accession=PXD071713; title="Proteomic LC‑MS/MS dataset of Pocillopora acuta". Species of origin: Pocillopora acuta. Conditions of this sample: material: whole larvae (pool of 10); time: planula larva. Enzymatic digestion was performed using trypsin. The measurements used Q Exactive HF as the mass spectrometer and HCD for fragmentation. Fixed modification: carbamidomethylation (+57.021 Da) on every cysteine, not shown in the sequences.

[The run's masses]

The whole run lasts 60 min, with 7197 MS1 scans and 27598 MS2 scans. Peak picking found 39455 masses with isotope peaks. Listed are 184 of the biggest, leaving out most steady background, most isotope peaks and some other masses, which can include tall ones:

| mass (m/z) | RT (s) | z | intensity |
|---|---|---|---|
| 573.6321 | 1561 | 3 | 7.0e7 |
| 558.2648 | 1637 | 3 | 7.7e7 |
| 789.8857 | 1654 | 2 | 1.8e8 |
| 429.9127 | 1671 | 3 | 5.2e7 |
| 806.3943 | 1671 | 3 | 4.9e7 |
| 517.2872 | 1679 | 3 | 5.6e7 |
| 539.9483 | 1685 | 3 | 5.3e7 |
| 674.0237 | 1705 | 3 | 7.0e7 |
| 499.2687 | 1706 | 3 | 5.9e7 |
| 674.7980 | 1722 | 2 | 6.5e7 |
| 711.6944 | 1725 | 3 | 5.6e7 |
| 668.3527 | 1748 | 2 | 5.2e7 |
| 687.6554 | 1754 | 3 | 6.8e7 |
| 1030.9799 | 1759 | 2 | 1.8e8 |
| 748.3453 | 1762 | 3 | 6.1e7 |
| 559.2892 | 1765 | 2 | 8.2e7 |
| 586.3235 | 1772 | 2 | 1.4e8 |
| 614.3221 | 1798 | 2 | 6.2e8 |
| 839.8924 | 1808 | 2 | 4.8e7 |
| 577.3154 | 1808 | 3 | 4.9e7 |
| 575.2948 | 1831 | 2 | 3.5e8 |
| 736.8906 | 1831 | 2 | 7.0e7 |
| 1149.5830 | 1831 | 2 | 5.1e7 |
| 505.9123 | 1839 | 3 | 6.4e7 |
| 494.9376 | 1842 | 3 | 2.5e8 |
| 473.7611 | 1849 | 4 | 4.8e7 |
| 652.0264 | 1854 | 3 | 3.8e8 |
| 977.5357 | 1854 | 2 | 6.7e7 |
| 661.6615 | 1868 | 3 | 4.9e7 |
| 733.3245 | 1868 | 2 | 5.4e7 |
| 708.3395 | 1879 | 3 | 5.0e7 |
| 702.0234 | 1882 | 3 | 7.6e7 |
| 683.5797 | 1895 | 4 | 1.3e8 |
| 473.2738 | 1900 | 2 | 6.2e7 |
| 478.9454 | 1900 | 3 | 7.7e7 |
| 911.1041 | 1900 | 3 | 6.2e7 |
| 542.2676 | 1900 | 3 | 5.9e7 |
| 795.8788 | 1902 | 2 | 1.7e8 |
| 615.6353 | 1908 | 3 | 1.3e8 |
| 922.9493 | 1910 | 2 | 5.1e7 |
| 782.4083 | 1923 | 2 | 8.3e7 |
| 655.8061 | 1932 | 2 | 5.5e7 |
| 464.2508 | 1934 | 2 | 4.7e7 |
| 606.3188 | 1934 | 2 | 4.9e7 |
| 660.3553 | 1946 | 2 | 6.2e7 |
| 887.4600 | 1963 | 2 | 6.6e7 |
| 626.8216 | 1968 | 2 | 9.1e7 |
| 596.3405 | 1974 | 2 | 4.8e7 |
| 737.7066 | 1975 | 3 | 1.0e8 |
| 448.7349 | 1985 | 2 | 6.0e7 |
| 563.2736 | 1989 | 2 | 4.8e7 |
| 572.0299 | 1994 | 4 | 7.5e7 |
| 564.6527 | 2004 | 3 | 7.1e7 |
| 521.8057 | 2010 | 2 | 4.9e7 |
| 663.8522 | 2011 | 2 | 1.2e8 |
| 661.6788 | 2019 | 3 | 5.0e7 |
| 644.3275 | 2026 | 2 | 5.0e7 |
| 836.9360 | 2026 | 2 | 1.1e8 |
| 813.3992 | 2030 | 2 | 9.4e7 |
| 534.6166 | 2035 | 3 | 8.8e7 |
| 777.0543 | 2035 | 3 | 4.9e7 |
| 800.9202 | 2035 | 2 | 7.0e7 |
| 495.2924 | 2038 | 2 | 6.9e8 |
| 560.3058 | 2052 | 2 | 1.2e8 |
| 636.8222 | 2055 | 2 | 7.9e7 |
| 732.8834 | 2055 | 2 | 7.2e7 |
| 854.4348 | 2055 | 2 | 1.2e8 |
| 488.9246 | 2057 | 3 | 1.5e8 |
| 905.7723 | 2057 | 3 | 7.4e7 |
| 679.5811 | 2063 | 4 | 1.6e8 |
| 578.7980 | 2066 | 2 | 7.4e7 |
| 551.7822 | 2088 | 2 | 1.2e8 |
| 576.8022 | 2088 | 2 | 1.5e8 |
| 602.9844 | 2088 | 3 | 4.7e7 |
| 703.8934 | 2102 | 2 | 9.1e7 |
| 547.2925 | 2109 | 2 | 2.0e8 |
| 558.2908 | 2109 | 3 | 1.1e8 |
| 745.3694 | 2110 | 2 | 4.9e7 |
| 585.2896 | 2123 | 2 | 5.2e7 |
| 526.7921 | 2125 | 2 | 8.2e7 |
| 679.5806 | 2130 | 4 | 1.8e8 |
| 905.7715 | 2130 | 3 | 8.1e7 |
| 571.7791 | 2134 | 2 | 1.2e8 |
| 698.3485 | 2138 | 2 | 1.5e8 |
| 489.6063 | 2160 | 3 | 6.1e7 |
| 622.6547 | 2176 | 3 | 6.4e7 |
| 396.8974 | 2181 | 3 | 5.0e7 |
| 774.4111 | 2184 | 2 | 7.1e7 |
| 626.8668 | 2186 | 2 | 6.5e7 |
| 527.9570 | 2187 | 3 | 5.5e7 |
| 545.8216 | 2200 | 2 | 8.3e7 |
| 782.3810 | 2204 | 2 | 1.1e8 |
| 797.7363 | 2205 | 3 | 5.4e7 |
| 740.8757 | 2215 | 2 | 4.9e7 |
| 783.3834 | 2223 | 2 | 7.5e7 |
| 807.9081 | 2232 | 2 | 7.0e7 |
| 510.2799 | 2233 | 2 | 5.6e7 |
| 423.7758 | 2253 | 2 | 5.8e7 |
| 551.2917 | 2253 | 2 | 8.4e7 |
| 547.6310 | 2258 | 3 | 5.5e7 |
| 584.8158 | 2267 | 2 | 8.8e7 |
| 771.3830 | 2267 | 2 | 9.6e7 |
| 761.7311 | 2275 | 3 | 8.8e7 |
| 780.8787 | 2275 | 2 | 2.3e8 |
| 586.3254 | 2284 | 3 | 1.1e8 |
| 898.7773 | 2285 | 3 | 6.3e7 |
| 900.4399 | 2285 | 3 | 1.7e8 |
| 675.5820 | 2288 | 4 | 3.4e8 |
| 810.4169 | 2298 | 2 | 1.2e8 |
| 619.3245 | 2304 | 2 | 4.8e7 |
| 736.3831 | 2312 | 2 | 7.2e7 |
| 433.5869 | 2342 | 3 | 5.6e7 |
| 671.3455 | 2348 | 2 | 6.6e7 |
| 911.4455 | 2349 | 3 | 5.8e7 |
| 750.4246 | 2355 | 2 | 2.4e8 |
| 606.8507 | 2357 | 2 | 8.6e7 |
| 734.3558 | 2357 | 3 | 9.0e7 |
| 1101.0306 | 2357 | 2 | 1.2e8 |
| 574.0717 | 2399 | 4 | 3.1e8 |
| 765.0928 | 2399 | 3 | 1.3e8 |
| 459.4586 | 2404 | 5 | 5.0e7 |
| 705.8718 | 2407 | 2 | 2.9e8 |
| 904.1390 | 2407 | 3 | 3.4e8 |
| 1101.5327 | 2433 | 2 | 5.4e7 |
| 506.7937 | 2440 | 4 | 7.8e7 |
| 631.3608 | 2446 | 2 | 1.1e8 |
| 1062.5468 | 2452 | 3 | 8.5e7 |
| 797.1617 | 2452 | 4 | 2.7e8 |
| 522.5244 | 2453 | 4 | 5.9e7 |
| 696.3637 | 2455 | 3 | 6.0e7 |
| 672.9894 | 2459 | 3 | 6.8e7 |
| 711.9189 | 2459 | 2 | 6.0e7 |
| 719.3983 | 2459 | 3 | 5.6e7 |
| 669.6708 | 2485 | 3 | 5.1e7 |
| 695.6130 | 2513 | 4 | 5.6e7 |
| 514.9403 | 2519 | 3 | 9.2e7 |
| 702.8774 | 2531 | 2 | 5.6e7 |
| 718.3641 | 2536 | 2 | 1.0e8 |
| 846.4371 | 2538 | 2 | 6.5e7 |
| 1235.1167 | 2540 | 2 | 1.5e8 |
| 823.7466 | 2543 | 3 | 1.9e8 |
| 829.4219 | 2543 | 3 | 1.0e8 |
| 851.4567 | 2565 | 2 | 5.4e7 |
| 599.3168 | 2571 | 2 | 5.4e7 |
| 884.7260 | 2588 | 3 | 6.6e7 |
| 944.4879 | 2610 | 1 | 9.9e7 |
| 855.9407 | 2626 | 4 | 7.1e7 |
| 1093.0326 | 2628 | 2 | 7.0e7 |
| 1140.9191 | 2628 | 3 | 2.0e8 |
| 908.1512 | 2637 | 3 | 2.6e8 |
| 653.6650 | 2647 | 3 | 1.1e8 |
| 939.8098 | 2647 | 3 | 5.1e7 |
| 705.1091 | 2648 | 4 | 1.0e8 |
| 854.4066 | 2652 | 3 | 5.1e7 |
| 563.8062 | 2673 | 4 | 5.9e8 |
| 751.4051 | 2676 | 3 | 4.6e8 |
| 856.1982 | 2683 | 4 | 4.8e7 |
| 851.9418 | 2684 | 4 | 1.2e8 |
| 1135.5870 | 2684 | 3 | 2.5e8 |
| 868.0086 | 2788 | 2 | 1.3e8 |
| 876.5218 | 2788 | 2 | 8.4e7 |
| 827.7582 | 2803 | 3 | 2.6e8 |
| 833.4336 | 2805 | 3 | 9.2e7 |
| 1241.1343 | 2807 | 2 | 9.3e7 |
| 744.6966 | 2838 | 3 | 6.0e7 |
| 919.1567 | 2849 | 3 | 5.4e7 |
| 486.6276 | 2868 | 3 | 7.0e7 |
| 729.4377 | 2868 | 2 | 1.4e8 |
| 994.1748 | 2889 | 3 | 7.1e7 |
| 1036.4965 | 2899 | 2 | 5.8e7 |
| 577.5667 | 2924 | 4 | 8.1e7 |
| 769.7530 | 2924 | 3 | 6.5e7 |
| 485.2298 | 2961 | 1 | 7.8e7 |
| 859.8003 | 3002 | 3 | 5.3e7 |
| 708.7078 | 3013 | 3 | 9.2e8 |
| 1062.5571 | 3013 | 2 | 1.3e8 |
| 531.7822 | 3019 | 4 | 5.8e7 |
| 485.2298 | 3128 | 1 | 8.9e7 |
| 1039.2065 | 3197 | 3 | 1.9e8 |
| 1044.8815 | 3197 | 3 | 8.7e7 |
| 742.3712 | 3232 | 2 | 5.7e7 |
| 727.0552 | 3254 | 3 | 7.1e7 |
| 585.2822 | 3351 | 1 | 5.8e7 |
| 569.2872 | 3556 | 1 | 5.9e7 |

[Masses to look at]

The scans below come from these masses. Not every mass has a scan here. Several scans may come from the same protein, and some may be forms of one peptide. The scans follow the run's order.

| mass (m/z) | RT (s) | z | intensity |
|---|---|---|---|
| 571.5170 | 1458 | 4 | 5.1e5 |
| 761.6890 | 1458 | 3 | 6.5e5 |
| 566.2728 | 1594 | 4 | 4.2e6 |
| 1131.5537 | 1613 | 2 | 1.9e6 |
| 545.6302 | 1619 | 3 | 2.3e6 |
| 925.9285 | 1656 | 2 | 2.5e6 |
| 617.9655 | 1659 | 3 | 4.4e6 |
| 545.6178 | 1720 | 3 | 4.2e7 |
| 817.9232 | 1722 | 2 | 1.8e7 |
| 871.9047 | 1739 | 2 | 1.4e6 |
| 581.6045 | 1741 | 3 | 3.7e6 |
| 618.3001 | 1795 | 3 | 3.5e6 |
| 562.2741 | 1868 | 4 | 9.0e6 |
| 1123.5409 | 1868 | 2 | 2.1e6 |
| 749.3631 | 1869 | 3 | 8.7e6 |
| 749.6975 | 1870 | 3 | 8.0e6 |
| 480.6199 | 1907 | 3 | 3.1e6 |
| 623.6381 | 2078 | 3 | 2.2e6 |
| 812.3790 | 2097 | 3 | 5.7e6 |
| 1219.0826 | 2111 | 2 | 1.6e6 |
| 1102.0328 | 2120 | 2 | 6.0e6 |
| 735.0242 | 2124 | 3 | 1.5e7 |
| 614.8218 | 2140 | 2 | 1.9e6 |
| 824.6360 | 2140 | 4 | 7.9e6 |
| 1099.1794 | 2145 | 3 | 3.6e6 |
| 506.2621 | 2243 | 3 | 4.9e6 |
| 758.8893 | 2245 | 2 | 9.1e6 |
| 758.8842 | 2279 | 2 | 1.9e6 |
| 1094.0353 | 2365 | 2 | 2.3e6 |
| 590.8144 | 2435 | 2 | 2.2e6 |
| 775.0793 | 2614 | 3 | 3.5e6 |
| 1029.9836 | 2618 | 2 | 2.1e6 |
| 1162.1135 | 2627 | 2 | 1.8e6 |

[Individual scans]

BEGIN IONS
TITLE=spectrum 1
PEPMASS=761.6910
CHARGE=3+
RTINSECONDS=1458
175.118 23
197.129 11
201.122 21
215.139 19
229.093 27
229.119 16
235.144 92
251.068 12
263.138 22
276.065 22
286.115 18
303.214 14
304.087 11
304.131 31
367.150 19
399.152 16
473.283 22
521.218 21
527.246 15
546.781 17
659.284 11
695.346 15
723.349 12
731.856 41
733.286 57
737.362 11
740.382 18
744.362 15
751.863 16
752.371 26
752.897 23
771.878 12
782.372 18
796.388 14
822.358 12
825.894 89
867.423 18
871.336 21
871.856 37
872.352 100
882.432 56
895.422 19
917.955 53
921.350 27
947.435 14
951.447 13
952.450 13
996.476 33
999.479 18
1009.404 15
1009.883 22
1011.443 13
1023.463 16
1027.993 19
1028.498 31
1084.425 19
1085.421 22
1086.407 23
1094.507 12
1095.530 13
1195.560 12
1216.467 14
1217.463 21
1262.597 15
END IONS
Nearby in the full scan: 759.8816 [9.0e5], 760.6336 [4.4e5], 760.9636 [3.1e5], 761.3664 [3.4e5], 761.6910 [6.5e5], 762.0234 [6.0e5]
Annotation:
y1 175.118
y5 473.283
y10++ 546.781
y14++ 731.856
y15++ 782.372
y16++ 825.894
y17++ 882.432
y18++ 917.955
y19++ 999.479
y20++ 1027.993
b2 229.093
b3 286.115
y14-NH3++ 723.349
y20++ 13C 1028.498
ID: NNGYAISTPTGDQYRGDGIAGR
P(correct): 90%

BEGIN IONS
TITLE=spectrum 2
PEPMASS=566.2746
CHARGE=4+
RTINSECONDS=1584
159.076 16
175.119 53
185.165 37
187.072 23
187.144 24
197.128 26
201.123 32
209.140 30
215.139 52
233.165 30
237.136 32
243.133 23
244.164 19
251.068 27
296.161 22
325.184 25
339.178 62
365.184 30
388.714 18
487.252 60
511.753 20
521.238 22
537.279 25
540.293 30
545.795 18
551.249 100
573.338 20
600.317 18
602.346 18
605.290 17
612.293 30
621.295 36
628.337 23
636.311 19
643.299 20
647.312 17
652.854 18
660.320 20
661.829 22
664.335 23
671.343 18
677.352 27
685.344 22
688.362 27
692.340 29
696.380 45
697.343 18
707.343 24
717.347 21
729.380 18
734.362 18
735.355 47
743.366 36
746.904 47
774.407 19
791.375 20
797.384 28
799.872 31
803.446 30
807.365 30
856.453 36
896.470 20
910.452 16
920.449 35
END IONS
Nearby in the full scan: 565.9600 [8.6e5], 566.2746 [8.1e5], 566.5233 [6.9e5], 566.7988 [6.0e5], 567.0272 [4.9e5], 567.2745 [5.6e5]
Annotation:
y3 365.184
y5 551.249
y6 664.335
b9++ 521.238
b11++ 621.295
b13++ 735.355
b14++ 799.872
y6-NH3 647.312
y7-CH4SO 729.380
b4-NH3 487.252
b5-H2O 600.317
b11-H2O++ 612.293
b12-H2O++ 661.829
a2 233.165
ID: LFDKNNDGHISVEELGEAM(ox)K
P(correct): 90%

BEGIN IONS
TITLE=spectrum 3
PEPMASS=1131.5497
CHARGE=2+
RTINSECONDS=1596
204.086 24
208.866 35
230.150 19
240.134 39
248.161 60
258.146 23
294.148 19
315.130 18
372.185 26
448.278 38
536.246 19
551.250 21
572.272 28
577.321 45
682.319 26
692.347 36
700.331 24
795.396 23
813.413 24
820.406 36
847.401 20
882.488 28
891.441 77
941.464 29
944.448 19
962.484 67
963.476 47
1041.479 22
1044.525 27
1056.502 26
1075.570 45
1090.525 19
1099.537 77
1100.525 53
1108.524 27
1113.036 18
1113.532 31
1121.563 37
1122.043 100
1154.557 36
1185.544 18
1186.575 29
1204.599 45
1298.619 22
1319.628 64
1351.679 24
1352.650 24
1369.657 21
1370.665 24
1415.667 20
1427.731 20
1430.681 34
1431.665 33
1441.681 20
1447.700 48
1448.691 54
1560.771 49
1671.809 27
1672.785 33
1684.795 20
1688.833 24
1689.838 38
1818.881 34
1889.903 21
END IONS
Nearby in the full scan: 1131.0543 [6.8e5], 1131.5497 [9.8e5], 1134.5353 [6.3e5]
Annotation:
y2 294.148
y5 551.250
y10 1108.524
y13 1415.667
b7 847.401
b9 1041.479
b10 1154.557
y2-CH4SO 230.150
y10-CH4SO 1044.525
y10-H2O 1090.525
y11-NH3 1204.599
y13-CH4SO 1351.679
p-CH4SO++ 1099.537
ID: LFDKNNDGHISVEELGEAM(ox)K
P(correct): 90%
Looks chimeric with: EKNAEQLQDELAAQDESITK, charge 2, m/z 1130.55; its peaks: y2 248.161, b2 258.146, b3 372.185, y4 448.278, b5 572.272, y5 577.321, y6 692.347, b6 700.331, b7 813.413, y7 820.406, y8 891.441, b8 941.464, y9 962.484, b9 1056.502, y10 1075.570, b10 1185.544, b11 1298.619, y12 1319.628, b12 1369.657, y13 1447.700, y14 1560.771, y15 1688.833

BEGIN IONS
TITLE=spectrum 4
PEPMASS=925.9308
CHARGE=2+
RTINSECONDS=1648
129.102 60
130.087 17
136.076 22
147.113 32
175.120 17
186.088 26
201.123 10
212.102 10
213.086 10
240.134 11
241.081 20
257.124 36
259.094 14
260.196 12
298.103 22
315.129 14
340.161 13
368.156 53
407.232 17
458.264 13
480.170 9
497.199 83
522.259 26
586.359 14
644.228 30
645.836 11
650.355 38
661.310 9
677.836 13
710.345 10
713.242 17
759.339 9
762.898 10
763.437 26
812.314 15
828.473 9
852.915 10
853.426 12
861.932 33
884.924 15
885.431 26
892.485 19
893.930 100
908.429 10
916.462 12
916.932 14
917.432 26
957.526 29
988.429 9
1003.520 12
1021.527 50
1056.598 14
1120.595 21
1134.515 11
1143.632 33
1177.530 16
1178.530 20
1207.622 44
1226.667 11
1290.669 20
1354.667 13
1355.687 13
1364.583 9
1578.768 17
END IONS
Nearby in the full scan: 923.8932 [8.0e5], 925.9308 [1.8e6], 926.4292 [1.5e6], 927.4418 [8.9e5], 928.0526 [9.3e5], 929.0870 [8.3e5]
Annotation:
y1 147.113
y2 260.196
y3 407.232
y4 522.259
y5 650.355
y6 763.437
y7 892.485
y8 1021.527
y9 1120.595
y10 1207.622
y11 1354.667
y11++ 677.836
b4 368.156
b5 497.199
b6 644.228
y1-H2O 129.102
y1-NH3 130.087
y4-CH4SO 458.264
y5-CH4SO 586.359
y8-CH4SO 957.526
y8-H2O 1003.520
y9-CH4SO 1056.598
y10-CH4SO 1143.632
y11-CH4SO 1290.669
y11-CH4SO++ 645.836
b5-NH3 480.170
b8-H2O 812.314
a3 212.102
a4 340.161
p-CH4SO++ 893.930
p-H2O++ 916.932
int. GQ 186.088
int. EE-H2O 241.081
int. AGQ 257.124
int. EE 259.094
int. GQE 315.129
p-H2O++ 13C 917.432
ID: (pyro)-QAGQEM(ox)SVEEIKDM(ox)IK
P(correct): 99%

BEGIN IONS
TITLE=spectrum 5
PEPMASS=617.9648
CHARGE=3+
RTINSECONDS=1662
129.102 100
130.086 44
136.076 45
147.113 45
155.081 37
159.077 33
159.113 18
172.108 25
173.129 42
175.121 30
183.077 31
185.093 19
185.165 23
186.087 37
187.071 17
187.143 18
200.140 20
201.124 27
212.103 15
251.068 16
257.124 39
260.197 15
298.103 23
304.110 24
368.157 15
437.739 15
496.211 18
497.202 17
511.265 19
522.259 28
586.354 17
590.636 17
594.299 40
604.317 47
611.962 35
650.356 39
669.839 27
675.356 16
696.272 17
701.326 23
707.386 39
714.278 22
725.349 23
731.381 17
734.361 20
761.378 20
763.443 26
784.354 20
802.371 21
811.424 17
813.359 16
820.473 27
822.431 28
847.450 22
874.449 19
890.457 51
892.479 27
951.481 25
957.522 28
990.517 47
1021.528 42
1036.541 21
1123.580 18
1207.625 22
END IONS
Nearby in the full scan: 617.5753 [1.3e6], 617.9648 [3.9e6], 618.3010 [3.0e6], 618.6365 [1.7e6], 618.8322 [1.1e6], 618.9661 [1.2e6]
Against scan 4, this peptide measures about 1.03 Da heavier. Shared peaks include scan 4's y1, y2, y4, y5, y6, y7, y8 and y10.
Annotation:
y1 147.113
y2 260.197
y4 522.259
y5 650.356
y6 763.443
y7 892.479
y8 1021.528
y8++ 511.265
y10 1207.625
y10++ 604.317
y11++ 669.839
y12++ 734.361
b3 257.124
y1-H2O 129.102
y1-NH3 130.086
y5-CH4SO 586.354
y7-H2O++ 437.739
y8-CH4SO 957.522
y12-H2O++ 725.349
b2-NH3 183.077
b4-NH3 368.157
b5-H2O 496.211
b5-NH3 497.202
b8-H2O 813.359
a2 172.108
p-H2O+++ 611.962
ID: QAGQEMSVEEIKDM(ox)IK
P(correct): 99%

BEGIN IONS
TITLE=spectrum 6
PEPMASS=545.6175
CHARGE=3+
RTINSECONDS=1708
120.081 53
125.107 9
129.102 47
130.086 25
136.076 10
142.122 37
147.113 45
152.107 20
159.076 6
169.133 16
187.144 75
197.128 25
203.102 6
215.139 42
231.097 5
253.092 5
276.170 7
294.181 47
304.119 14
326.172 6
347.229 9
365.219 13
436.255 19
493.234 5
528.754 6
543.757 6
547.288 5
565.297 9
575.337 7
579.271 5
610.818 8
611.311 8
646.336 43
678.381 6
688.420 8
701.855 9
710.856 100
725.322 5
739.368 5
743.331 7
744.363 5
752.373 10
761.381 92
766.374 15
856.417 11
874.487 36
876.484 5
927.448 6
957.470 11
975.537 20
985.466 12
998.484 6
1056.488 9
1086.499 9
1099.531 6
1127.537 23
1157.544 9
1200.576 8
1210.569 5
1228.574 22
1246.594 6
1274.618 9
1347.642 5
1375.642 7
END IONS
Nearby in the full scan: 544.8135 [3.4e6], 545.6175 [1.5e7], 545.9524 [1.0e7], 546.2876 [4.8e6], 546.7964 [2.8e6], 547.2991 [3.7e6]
Annotation:
y1 147.113
y2 294.181
y3 365.219
y4 436.255
y5 565.297
y6 678.381
y10++ 610.818
y11++ 646.336
y12++ 710.856
y13++ 761.381
b2 215.139
b8 957.470
y1-H2O 129.102
y1-NH3 130.086
y2-H2O 276.170
y5-H2O 547.288
y12-H2O++ 701.855
y13-H2O++ 752.373
b2-H2O 197.128
b3-H2O 326.172
a2 187.144
int. TE-CO 203.102
int. TE 231.097
immonium F 120.081
ID: LTEAQREEIEAAFK
P(correct): 99%
Looks chimeric with: LTGEIDITVK, charge 2, m/z 544.81; its peaks: y3 347.229, y5 575.337, y6 688.420, y8 874.487, y9 975.537

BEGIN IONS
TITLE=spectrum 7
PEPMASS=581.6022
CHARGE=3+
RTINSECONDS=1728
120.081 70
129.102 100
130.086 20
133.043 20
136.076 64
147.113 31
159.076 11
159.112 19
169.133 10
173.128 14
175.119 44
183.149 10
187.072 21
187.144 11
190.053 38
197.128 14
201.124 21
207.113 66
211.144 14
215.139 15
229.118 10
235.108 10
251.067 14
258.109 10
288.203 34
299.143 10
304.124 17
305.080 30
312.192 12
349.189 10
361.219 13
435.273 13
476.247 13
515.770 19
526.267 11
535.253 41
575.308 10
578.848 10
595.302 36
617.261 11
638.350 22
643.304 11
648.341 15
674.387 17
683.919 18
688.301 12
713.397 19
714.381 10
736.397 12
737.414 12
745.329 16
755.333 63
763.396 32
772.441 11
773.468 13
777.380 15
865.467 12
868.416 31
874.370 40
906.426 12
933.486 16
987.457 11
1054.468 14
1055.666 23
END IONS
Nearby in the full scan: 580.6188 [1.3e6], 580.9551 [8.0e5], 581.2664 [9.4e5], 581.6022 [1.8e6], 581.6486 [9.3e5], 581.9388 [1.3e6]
Annotation:
y1 147.113
y3 349.189
y5 535.253
y6 648.341
y7 777.380
y8 906.426
y1-H2O 129.102
y1-NH3 130.086
ID: NNDGHISVEELGEAMK
P(correct): 90%

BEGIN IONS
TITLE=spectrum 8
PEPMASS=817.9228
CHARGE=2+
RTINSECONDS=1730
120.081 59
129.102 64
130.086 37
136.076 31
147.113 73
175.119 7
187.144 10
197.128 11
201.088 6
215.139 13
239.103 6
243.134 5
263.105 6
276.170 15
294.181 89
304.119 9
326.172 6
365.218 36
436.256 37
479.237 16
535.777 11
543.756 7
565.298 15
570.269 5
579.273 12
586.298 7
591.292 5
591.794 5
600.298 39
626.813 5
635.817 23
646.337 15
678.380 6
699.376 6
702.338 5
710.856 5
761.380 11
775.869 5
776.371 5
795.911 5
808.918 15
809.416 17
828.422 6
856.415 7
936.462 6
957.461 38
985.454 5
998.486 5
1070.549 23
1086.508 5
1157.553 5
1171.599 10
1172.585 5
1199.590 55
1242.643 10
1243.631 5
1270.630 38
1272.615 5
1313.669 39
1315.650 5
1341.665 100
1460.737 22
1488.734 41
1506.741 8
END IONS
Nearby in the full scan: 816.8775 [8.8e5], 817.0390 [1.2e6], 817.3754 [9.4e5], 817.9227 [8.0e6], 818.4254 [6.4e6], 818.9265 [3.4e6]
Same neutral mass as scan 6, in a different charge state and at about the same time. The peaks in common include scan 6's y2, y3, y4, y5, y6, y11++, y12++ and y13++.
Annotation:
y1 147.113
y2 294.181
y3 365.218
y4 436.256
y5 565.298
y6 678.380
y8 936.462
y11++ 646.337
y12++ 710.856
y13++ 761.380
b2 215.139
b6 699.376
b7 828.422
b8 957.461
b8++ 479.237
b9 1070.549
b9++ 535.777
b10 1199.590
b10++ 600.298
b11 1270.630
b11++ 635.817
b12 1341.665
b13 1488.734
y1-H2O 129.102
y1-NH3 130.086
y2-H2O 276.170
y12-NH3++ 702.338
b2-H2O 197.128
b3-H2O 326.172
b10-H2O++ 591.292
b11-H2O++ 626.813
a2 187.144
a10 1171.599
a12 1313.669
a13 1460.737
p-H2O++ 808.918
p-NH3++ 809.416
int. EA 201.088
int. EI 243.134
immonium F 120.081
b10-H2O++ 13C 591.794
ID: LTEAQREEIEAAFK
P(correct): 99%

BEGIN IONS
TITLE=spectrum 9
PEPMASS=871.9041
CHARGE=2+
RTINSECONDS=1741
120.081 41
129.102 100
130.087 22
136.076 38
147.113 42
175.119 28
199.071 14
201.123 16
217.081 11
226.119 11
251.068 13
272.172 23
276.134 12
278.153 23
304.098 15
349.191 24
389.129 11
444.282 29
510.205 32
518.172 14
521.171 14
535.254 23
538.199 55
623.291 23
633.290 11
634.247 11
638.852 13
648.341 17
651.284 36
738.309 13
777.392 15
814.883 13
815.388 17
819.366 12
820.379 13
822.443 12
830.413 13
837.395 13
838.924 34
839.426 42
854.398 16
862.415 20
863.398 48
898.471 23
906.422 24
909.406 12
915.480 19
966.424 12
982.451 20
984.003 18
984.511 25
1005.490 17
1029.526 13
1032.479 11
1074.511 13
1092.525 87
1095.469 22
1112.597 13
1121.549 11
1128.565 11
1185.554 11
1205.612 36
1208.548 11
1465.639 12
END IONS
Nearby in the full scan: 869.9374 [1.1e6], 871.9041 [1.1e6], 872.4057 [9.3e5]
Same neutral mass as scan 7, in a different charge state and at about the same time. Shared peaks include that scan's y1, y3, y5, y6 and y8.
Annotation:
y1 147.113
y2 278.153
y3 349.191
y5 535.254
y6 648.341
y8 906.422
y9 1005.490
y10 1092.525
y11 1205.612
y15++ 814.883
b5 538.199
b6 651.284
b7 738.309
b8 837.395
b9 966.424
b10 1095.469
b11 1208.548
b12++ 633.290
b14 1465.639
y1-H2O 129.102
y1-NH3 130.087
y10-H2O 1074.511
b5-NH3 521.171
b8-H2O 819.366
a5 510.205
a6 623.291
p-NH3++ 863.398
int. IS 201.123
y15++ 13C 815.388
ID: NNDGHISVEELGEAMK
P(correct): 99%

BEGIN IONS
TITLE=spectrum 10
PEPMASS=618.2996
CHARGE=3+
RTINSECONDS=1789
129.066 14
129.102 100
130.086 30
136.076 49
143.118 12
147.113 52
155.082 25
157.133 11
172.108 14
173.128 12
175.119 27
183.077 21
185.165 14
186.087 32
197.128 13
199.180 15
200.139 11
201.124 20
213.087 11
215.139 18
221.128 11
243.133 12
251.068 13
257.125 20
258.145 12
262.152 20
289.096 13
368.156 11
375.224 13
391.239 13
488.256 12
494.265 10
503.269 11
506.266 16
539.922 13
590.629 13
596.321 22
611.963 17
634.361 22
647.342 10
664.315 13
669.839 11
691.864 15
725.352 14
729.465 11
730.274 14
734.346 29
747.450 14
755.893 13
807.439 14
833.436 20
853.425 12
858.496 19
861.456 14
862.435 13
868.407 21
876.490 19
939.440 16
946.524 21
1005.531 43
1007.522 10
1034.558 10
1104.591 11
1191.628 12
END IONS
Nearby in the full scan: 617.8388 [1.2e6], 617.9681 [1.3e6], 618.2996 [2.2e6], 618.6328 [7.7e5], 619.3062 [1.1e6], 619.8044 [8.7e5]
Annotation:
y1 147.113
y3 391.239
y4 506.266
y5 634.361
y6 747.450
y7 876.490
y8 1005.531
y8++ 503.269
y9 1104.591
y10 1191.628
y10++ 596.321
y11++ 669.839
b3 257.125
y1-H2O 129.102
y1-NH3 130.086
y4-H2O 488.256
y8-H2O++ 494.265
y12-H2O++ 725.352
b2-NH3 183.077
b4-NH3 368.156
a2 172.108
p-H2O+++ 611.963
ID: QAGQEM(ox)SVEEIKDMIK at M+1
P(correct): 99%

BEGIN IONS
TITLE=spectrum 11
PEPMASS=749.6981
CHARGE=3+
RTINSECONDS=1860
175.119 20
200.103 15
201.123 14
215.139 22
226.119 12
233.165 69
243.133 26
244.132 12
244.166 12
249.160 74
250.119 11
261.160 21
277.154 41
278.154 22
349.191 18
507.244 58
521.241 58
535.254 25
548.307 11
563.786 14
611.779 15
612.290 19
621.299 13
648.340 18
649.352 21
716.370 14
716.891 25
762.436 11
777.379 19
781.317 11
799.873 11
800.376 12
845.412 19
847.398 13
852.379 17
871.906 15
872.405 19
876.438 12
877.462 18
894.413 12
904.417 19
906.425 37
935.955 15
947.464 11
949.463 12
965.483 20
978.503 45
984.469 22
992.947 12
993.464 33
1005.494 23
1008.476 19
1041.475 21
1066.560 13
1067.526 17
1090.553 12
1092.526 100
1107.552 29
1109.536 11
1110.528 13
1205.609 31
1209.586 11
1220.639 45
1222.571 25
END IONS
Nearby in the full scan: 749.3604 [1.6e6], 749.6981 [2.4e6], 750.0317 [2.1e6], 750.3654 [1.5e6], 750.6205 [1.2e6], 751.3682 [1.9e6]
Annotation:
y2 278.154
y3 349.191
y5 535.254
y6 648.340
y7 777.379
y8 906.425
y9 1005.494
y10 1092.526
y11 1205.609
y16++ 871.906
y17++ 935.955
y18++ 993.464
b2 261.160
b7 847.398
b8 904.417
b9 1041.475
b9++ 521.241
b11++ 621.299
b14++ 799.873
y18-H2O++ 984.469
b4-NH3++ 244.132
b11-H2O++ 612.290
a2 233.165
int. IS 201.123
int. EL-CO 215.139
int. EL 243.133
b14++ 13C 800.376
y16++ 13C 872.405
ID: LFDKNNDGHISVEELGEAMK at M+1
P(correct): 99%

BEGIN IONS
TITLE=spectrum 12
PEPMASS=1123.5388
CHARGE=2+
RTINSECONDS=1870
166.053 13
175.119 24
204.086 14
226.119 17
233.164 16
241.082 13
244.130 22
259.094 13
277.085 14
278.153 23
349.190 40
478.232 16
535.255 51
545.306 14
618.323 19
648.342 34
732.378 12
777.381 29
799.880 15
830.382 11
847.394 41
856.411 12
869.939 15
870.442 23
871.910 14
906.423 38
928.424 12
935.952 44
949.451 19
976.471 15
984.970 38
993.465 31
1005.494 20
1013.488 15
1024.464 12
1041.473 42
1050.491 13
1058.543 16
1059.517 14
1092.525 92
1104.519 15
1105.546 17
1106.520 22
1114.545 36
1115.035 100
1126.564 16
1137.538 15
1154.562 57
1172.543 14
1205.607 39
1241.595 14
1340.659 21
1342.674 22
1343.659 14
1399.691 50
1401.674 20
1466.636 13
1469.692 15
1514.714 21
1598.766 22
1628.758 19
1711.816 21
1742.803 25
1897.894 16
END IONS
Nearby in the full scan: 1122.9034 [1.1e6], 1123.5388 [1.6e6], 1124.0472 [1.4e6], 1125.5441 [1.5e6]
Compared with scan 2, the neutral mass is about 16.01 Da lighter. The peaks in common include scan 2's b14++. Moved by the same mass: scan 2's y5 to 535.255, y6 to 648.342.
Annotation:
y2 278.153
y3 349.190
y4 478.232
y5 535.255
y6 648.342
y7 777.381
y8 906.423
y9 1005.494
y10 1092.525
y11 1205.607
y12 1342.674
y13 1399.691
y14 1514.714
y15 1628.758
y16 1742.803
y16++ 871.910
y17++ 935.952
y18++ 993.465
b5 618.323
b7 847.394
b9 1041.473
b10 1154.562
b11 1241.595
b12 1340.659
b13 1469.692
b14++ 799.880
b15 1711.816
b15++ 856.411
b17 1897.894
b17++ 949.451
b18++ 984.970
b19++ 1050.491
b10-NH3 1137.538
a2 233.164
a10 1126.564
p-H2O++ 1114.545
p-NH3++ 1115.035
int. EE-H2O 241.082
int. DK 244.130
int. EE 259.094
ID: LFDKNNDGHISVEELGEAMK
P(correct): 99%

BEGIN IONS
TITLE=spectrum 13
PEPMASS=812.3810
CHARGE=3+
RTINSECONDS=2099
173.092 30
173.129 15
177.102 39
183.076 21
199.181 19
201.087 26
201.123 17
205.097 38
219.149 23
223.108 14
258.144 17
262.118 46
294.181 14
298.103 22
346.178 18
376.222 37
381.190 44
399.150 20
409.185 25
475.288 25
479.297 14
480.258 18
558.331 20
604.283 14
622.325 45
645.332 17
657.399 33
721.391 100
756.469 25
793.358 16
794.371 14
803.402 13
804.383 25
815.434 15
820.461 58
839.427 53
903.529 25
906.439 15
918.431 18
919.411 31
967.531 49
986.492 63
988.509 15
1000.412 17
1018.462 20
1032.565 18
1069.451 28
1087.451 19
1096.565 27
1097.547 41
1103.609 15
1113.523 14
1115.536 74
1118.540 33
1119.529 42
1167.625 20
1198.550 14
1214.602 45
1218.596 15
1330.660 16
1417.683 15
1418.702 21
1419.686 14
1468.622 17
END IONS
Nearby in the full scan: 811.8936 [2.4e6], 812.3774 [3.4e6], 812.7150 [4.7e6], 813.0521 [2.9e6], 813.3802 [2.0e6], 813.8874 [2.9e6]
Annotation:
y3 376.222
y4 475.288
y5 622.325
y6 721.391
y7 820.461
y8 967.531
y9 1096.565
y10 1167.625
y11 1330.660
y12 1417.683
b2 201.087
b14 1468.622
y2-NH3 258.144
y6-CH4SO 657.399
y8-CH4SO 903.529
y10-CH4SO 1103.609
b2-H2O 183.076
b3-H2O 298.103
b4-H2O 399.150
b10-H2O 1000.412
b11-H2O 1087.451
a2 173.092
int. VVM(ox) 346.178
ID: EADTDSDGKVSYAEFVVM(ox)VTQK
P(correct): 99%

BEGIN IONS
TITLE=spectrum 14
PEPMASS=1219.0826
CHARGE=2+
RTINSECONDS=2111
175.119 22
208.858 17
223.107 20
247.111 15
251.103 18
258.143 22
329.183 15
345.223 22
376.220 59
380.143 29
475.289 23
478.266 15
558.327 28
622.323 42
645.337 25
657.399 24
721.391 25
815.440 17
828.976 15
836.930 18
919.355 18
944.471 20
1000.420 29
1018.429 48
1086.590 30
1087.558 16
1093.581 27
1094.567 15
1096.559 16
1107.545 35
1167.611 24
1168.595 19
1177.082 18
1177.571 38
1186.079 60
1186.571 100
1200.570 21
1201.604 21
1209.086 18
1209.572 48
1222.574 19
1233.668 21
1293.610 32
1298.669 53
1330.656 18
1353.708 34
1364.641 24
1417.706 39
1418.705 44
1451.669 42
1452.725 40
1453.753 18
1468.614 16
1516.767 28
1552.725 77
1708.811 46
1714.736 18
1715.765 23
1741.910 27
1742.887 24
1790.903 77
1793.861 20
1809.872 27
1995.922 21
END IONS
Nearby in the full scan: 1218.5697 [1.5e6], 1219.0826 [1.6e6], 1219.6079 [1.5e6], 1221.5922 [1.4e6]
Annotation:
y3 376.220
y4 475.289
y5 622.323
y6 721.391
y9 1096.559
y10 1167.611
y11 1330.656
y12 1417.706
y13 1516.767
b9 919.355
b10 1018.429
b14 1468.614
b16 1714.736
y2-NH3 258.143
y5-CH4SO 558.327
y12-CH4SO 1353.708
b10-H2O 1000.420
b19-CH4SO 1995.922
p-NH3++ 1209.572
int. VTQ 329.183
int. KVSY 478.266
y12 13C 1418.705
ID: EADTDSDGKVSYAEFVVM(ox)VTQK at M+2
P(correct): 90%

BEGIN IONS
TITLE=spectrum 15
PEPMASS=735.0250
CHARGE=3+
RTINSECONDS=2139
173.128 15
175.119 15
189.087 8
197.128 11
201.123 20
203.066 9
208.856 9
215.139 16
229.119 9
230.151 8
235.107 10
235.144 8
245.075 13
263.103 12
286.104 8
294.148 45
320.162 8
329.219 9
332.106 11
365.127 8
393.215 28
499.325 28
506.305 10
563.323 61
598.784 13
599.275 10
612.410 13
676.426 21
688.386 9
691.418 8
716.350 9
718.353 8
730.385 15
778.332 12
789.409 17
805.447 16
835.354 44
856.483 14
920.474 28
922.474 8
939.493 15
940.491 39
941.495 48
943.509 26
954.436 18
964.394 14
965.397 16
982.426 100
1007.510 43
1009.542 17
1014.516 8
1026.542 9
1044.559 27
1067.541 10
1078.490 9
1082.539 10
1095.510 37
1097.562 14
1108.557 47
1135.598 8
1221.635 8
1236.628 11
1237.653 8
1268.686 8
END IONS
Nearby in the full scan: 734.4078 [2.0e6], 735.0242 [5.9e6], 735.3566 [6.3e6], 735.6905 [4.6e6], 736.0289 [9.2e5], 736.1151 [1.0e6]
Annotation:
y2 294.148
y3 393.215
y4 506.305
y5 563.323
y7 805.447
y8 920.474
y9 1007.510
y10 1108.557
y11 1221.635
b7 778.332
b8 835.354
b9 982.426
b10 1095.510
b11++ 598.784
y2-CH4SO 230.151
y3-CH4SO 329.219
y5-CH4SO 499.325
y6-CH4SO 612.410
y9-CH4SO 943.509
y10-CH4SO 1044.559
b9-NH3 965.397
b10-NH3 1078.490
a9 954.436
int. TS 189.087
int. IT-H2O 197.128
int. SD 203.066
int. IT 215.139
int. FD-CO 235.107
int. DE 245.075
int. FD 263.103
int. SDE 332.106
ID: KFDTNGDGFITSDELGLVM(ox)K
P(correct): 99%

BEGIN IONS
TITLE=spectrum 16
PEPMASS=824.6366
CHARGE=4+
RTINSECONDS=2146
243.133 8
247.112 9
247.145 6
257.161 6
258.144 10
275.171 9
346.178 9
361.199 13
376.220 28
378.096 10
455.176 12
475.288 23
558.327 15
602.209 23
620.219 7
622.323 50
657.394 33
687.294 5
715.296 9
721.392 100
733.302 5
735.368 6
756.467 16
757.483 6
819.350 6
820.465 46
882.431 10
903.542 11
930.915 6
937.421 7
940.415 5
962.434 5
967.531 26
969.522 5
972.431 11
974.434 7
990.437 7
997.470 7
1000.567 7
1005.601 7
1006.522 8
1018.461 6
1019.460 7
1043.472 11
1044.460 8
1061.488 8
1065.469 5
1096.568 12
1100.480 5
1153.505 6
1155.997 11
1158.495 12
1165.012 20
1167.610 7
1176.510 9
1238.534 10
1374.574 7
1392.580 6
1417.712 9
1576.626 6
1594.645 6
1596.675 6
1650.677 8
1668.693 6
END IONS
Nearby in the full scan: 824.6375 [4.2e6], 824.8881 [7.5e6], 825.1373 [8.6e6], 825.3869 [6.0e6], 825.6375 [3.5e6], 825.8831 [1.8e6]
Compared with scan 13, this peptide measures about 860.40 Da heavier. Recurring here: scan 13's y4, y5, y6, y7, y8, y9, y10 and y12. Shifted by that mass: that scan's b2 to 1061.488 (b9 here).
Annotation:
y2 275.171
y3 376.220
y4 475.288
y5 622.323
y6 721.392
y6++ 361.199
y7 820.465
y8 967.531
y9 1096.568
y10 1167.610
y12 1417.712
y27+++ 1018.461
b2 243.133
b5 620.219
b6 733.302
b8 990.437
b9 1061.488
b10 1176.510
b12 1392.580
b14 1594.645
b20++ 1100.480
b21++ 1165.012
b22++ 1238.534
y2-H2O 257.161
y2-NH3 258.144
y5-CH4SO 558.327
y6-CH4SO 657.394
y7-CH4SO 756.467
b4-H2O 455.176
b5-H2O 602.209
b6-H2O 715.296
b8-H2O 972.431
b9-H2O 1043.472
b9-NH3 1044.460
b10-H2O 1158.495
b12-H2O 1374.574
b14-H2O 1576.626
b17-H2O++ 930.915
b18-H2O++ 974.434
b21-H2O++ 1155.997
int. VM(ox) 247.112
int. FV 247.145
int. VVM(ox) 346.178
int. DDM(ox) 378.096
ID: EIDDM(ox)IKEADTDSDGKVSYAEFVVM(ox)VTQK
P(correct): 99%

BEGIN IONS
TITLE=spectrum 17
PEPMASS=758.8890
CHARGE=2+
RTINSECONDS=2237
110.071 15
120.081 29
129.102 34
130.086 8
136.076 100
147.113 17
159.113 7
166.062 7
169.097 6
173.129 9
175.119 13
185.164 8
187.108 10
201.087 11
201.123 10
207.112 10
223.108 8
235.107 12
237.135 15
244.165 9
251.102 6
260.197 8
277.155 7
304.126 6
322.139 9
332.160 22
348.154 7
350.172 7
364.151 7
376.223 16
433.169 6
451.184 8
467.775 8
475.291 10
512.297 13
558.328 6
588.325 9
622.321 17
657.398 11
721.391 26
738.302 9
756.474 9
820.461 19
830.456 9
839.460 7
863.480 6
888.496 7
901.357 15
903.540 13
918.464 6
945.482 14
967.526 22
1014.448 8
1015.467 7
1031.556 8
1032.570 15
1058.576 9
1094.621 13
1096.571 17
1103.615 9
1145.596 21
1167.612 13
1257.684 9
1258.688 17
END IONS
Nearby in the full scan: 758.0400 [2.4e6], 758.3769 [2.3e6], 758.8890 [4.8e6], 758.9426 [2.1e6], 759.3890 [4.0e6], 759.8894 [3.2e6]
Relative to scan 13, the neutral mass is about 918.36 Da lighter. Recurring here: that scan's y3, y4, y5, y6, y7, y8, y9 and y10.
Annotation:
y1 147.113
y3 376.223
y4 475.291
y5 622.321
y6 721.391
y7 820.461
y8 967.526
y9 1096.571
y10 1167.612
b2 187.108
b3 350.172
y1-H2O 129.102
y1-NH3 130.086
y5-CH4SO 558.328
y6-CH4SO 657.398
y9-CH4SO 1032.570
y10-CH4SO 1103.615
b2-H2O 169.097
b3-H2O 332.160
a2 159.113
int. VT-CO 173.129
int. AE 201.087
int. VT 201.123
int. YA-CO 207.112
int. SY-CO 223.108
int. YA 235.107
int. SY 251.102
int. SYA 322.139
int. AEF 348.154
int. YAE 364.151
int. SYAE 451.184
immonium F 120.081
immonium Y 136.076
ID: VSYAEFVVM(ox)VTQK
P(correct): 99%

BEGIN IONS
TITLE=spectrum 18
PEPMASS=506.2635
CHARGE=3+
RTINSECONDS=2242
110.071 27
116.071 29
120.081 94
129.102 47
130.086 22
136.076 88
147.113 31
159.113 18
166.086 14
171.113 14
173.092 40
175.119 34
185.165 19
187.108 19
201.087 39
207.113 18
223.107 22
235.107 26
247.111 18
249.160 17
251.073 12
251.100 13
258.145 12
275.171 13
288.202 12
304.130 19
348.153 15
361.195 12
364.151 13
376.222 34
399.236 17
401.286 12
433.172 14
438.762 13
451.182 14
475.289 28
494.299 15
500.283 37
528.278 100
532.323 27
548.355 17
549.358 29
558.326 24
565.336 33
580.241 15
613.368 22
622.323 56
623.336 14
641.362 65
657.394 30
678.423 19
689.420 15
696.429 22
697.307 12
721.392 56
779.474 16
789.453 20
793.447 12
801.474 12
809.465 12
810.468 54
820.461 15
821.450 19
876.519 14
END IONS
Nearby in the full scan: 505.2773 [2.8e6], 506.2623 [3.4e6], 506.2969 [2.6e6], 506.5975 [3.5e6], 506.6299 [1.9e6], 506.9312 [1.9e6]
Same neutral mass as scan 17, at another charge and at about the same time. The peaks in common include that scan's b2, y1, y3, y4, y5, y6 and y7.
Annotation:
y1 147.113
y2 275.171
y3 376.222
y4 475.289
y5 622.323
y6 721.392
y6++ 361.195
y7 820.461
b2 187.108
y1-H2O 129.102
y1-NH3 130.086
y2-NH3 258.145
y5-CH4SO 558.326
y6-CH4SO 657.394
a2 159.113
int. AEF 348.153
int. YAE 364.151
int. SYAE 451.182
immonium F 120.081
immonium Y 136.076
ID: VSYAEFVVM(ox)VTQK
P(correct): 99%
Looks chimeric with: RIEELPTIAAYLK, charge 3, m/z 506.30; its peaks: b3 399.236, y4 494.299, b4 528.278, y5 565.336, b5 641.362, y6 678.423, y8 876.519

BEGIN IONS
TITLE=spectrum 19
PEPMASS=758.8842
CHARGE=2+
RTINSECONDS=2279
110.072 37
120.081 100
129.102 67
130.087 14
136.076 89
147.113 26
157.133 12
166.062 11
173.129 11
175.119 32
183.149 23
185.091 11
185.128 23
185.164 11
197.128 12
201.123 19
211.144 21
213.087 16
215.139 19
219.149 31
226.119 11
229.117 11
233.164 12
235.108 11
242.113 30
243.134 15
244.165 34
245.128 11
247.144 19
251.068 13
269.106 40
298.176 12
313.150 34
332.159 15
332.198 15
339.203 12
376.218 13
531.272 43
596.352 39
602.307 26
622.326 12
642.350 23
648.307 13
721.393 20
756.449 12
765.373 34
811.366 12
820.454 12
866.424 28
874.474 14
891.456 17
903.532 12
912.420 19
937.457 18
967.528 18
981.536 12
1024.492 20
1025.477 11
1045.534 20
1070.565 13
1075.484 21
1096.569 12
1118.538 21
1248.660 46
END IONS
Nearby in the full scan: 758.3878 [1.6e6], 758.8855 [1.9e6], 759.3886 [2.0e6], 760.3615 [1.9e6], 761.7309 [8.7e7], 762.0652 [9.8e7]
The same precursor as scan 17. Recurring here: that scan's y1, y3, y5, y6, y7, y8 and y9.
Annotation:
y1 147.113
y3 376.218
y5 622.326
y6 721.393
y7 820.454
y8 967.528
y9 1096.569
y1-H2O 129.102
y1-NH3 130.087
y8-CH4SO 903.532
b3-H2O 332.159
b9-H2O 1024.492
immonium F 120.081
immonium Y 136.076
ID: VSYAEFVVM(ox)VTQK
P(correct): 90%

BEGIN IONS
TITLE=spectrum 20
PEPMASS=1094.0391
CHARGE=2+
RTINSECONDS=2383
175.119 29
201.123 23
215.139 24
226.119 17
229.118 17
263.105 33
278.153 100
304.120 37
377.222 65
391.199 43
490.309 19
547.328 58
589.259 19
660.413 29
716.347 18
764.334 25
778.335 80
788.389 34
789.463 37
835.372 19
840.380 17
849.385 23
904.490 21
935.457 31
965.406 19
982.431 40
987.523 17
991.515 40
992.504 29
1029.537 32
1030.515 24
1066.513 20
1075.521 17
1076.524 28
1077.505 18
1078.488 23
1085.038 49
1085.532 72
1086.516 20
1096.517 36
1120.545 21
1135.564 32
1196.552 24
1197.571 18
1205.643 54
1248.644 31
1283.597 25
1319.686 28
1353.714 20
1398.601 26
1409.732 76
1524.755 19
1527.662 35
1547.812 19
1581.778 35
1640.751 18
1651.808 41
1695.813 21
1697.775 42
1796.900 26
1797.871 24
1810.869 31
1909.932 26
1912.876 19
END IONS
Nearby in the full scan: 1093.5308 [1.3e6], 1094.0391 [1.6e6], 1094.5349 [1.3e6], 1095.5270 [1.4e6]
Against scan 15, the neutral mass is about 15.99 Da lighter. Shared peaks include scan 15's b7, b8 and b9. Moved by the same mass: scan 15's y2 to 278.153, y3 to 377.222, y4 to 490.309, y5 to 547.328, y7 to 789.463.
Annotation:
y2 278.153
y3 377.222
y4 490.309
y5 547.328
y6 660.413
y7 789.463
y8 904.490
y9 991.515
y11 1205.643
y13 1409.732
y14 1524.755
y15 1581.778
y16 1695.813
y17 1796.900
b3 391.199
b7 778.335
b8 835.372
b9 982.431
b11 1196.552
b12 1283.597
b13 1398.601
b14 1527.662
b14++ 764.334
b15 1640.751
b16 1697.775
b16++ 849.385
b17 1810.869
b18 1909.932
y10-NH3 1075.521
b5-NH3 589.259
b9-NH3 965.406
b10-H2O 1077.505
b10-NH3 1078.488
b16-H2O++ 840.380
p-H2O++ 1085.038
p-NH3++ 1085.532
int. IT 215.139
int. FD 263.105
ID: KFDTNGDGFITSDELGLVMK
P(correct): 99%

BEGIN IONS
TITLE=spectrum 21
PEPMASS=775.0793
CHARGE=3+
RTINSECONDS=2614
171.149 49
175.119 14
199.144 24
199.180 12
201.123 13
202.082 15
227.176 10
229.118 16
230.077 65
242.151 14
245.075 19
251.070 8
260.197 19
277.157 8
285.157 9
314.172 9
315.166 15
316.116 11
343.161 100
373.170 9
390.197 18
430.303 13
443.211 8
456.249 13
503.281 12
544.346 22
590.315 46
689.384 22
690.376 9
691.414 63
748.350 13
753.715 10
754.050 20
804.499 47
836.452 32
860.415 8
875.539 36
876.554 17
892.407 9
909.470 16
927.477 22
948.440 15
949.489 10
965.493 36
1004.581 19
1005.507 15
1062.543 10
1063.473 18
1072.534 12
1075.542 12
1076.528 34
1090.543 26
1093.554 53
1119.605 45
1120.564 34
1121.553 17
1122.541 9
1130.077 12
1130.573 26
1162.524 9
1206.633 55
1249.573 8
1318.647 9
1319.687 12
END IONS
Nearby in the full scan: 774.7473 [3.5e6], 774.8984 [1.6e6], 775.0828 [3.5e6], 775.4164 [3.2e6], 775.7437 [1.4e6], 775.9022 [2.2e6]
Annotation:
y2 260.197
y4 430.303
y5 544.346
y6 691.414
y7 804.499
y8 875.539
y9 1004.581
y10 1119.605
y19++ 1062.543
b2 199.144
b3 314.172
b4 443.211
b9 927.477
b10 1090.543
b12 1318.647
y12-H2O++ 689.384
b5-H2O++ 277.157
b9-H2O 909.470
b10-H2O 1072.534
a2 171.149
int. NGI 285.157
int. DEA 316.116
int. DEK 373.170
int. EKPT 456.249
ID: VVDEKPTGTYLDEALFNGILK at M+1
P(correct): 99%

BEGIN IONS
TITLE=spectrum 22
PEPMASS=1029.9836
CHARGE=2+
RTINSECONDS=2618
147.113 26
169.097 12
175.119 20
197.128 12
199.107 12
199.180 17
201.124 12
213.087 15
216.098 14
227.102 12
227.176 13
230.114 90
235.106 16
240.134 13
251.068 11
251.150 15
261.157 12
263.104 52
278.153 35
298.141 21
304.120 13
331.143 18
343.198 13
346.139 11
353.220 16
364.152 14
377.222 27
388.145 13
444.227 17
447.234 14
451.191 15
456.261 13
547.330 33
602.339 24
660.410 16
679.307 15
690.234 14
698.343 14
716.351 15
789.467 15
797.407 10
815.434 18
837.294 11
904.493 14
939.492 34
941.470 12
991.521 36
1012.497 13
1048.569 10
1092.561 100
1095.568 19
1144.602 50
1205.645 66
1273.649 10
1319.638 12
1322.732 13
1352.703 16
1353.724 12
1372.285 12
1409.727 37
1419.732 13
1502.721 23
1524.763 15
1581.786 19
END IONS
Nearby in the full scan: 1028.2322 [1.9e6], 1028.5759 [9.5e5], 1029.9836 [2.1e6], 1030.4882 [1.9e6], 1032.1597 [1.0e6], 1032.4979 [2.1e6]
Relative to scan 20, the neutral mass is about 128.11 Da lighter. The peaks in common include that scan's y6, y7, y8, y9, y11, y13, y14 and y15.
Annotation:
y1 147.113
y2 278.153
y3 377.222
y5 547.330
y6 660.410
y7 789.467
y8 904.493
y9 991.521
y10 1092.561
y11 1205.645
y12 1352.703
y13 1409.727
y14 1524.763
y15 1581.786
b2 263.104
b3 364.152
b3-H2O 346.139
b7-NH3 690.234
b8-NH3 837.294
a2 235.106
int. TN 216.098
int. DTNG 388.145
ID: FDTNGDGFITSDELGLVMK
P(correct): 99%

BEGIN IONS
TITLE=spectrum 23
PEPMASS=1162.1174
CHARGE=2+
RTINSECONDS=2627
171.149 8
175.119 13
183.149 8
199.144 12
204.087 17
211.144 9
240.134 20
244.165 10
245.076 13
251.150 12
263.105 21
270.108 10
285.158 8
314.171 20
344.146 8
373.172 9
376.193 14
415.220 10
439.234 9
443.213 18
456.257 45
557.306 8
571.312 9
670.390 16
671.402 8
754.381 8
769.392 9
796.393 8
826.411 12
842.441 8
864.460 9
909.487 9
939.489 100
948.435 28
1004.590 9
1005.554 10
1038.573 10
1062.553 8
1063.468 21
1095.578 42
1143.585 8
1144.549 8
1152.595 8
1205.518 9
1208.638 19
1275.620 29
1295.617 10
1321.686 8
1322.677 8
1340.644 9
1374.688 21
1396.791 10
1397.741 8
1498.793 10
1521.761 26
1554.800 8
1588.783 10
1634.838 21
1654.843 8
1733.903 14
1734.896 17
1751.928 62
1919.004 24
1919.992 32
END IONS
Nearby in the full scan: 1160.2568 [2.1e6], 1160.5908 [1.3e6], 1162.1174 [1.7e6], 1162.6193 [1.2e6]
Annotation:
y9 1004.590
y15 1654.843
y16 1751.928
y19++ 1062.553
b2 199.144
b3 314.171
b4 443.213
b5 571.312
y16-H2O 1733.903
y16-NH3 1734.896
a2 171.149
a4 415.220
p-H2O++ 1152.595
ID: VVDEKPTGTYLDEALFNGILK at M+1
P(correct): 85%
Close rivals: anything else [15%]

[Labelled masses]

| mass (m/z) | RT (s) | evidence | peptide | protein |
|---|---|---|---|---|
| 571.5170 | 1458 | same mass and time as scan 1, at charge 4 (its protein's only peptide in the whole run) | NNGYAISTPTGDQYRGDGIAGR | 2-oxoisovalerate dehydrogenase subunit alpha (A0AAU9W2U4) (rests on one peptide) |
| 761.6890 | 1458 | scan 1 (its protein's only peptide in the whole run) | NNGYAISTPTGDQYRGDGIAGR | 2-oxoisovalerate dehydrogenase subunit alpha (A0AAU9W2U4) (rests on one peptide) |
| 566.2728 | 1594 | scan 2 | LFDKNNDGHISVEELGEAM(ox)K | EF-hand domain-containing protein (A0A3M6TPH9) |
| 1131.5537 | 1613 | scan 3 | LFDKNNDGHISVEELGEAM(ox)K | EF-hand domain-containing protein (A0A3M6TPH9) |
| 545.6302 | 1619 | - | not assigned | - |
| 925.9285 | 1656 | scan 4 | (pyro)-QAGQEM(ox)SVEEIKDM(ox)IK | EF-hand domain-containing protein (A0A3M6TPH9) |
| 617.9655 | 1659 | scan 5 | QAGQEMSVEEIKDM(ox)IK | EF-hand domain-containing protein (A0A3M6TPH9) |
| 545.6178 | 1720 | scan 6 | LTEAQREEIEAAFK | EF-hand domain-containing protein (A0A3M6TPH9) |
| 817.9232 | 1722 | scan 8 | LTEAQREEIEAAFK | EF-hand domain-containing protein (A0A3M6TPH9) |
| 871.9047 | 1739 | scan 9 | NNDGHISVEELGEAMK | EF-hand domain-containing protein (A0A3M6TPH9) |
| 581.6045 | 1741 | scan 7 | NNDGHISVEELGEAMK | EF-hand domain-containing protein (A0A3M6TPH9) |
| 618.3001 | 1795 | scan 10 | QAGQEM(ox)SVEEIKDMIK at M+1 | EF-hand domain-containing protein (A0A3M6TPH9) |
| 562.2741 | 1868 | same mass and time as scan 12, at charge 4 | LFDKNNDGHISVEELGEAMK | EF-hand domain-containing protein (A0A3M6TPH9) |
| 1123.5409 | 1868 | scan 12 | LFDKNNDGHISVEELGEAMK | EF-hand domain-containing protein (A0A3M6TPH9) |
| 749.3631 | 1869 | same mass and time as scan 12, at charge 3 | LFDKNNDGHISVEELGEAMK | EF-hand domain-containing protein (A0A3M6TPH9) |
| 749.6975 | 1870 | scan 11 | LFDKNNDGHISVEELGEAMK at M+1 | EF-hand domain-containing protein (A0A3M6TPH9) |
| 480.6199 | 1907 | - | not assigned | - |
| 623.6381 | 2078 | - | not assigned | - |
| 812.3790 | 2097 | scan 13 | EADTDSDGKVSYAEFVVM(ox)VTQK | EF-hand domain-containing protein (A0A3M6TPH9) |
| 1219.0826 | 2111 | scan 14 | EADTDSDGKVSYAEFVVM(ox)VTQK at M+2 | EF-hand domain-containing protein (A0A3M6TPH9) |
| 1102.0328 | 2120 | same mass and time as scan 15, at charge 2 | KFDTNGDGFITSDELGLVM(ox)K | EF-hand domain-containing protein (A0A3M6TPH9) |
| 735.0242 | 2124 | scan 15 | KFDTNGDGFITSDELGLVM(ox)K | EF-hand domain-containing protein (A0A3M6TPH9) |
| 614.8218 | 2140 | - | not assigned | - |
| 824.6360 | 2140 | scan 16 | EIDDM(ox)IKEADTDSDGKVSYAEFVVM(ox)VTQK | EF-hand domain-containing protein (A0A3M6TPH9) |
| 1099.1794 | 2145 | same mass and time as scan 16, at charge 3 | EIDDM(ox)IKEADTDSDGKVSYAEFVVM(ox)VTQK | EF-hand domain-containing protein (A0A3M6TPH9) |
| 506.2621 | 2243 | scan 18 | VSYAEFVVM(ox)VTQK | EF-hand domain-containing protein (A0A3M6TPH9) |
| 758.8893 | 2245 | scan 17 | VSYAEFVVM(ox)VTQK | EF-hand domain-containing protein (A0A3M6TPH9) |
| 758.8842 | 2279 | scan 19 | VSYAEFVVM(ox)VTQK | EF-hand domain-containing protein (A0A3M6TPH9) |
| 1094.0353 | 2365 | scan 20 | KFDTNGDGFITSDELGLVMK | EF-hand domain-containing protein (A0A3M6TPH9) |
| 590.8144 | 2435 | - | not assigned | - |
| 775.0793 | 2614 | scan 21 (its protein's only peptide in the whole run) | VVDEKPTGTYLDEALFNGILK at M+1 | Uncharacterized protein (A0AAU9X282) (rests on one peptide) |
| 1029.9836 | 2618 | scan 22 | FDTNGDGFITSDELGLVMK | EF-hand domain-containing protein (A0A3M6TPH9) |
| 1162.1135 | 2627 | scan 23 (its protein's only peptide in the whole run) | VVDEKPTGTYLDEALFNGILK at M+1 | Uncharacterized protein (A0AAU9X282) (rests on one peptide) |

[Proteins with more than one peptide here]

- Scans 2, 3, 4, 5, 6, 7, 8, 9, 10, 11, 12, 13, 14, 15, 16, 17, 18, 19, 20 and 22: 9 peptides of EF-hand domain-containing protein (pdam_00014567, A0A3M6TPH9, Pocillopora damicornis). These scans cover residues 5-54, 92-111 and 122-150 of its 152 residues.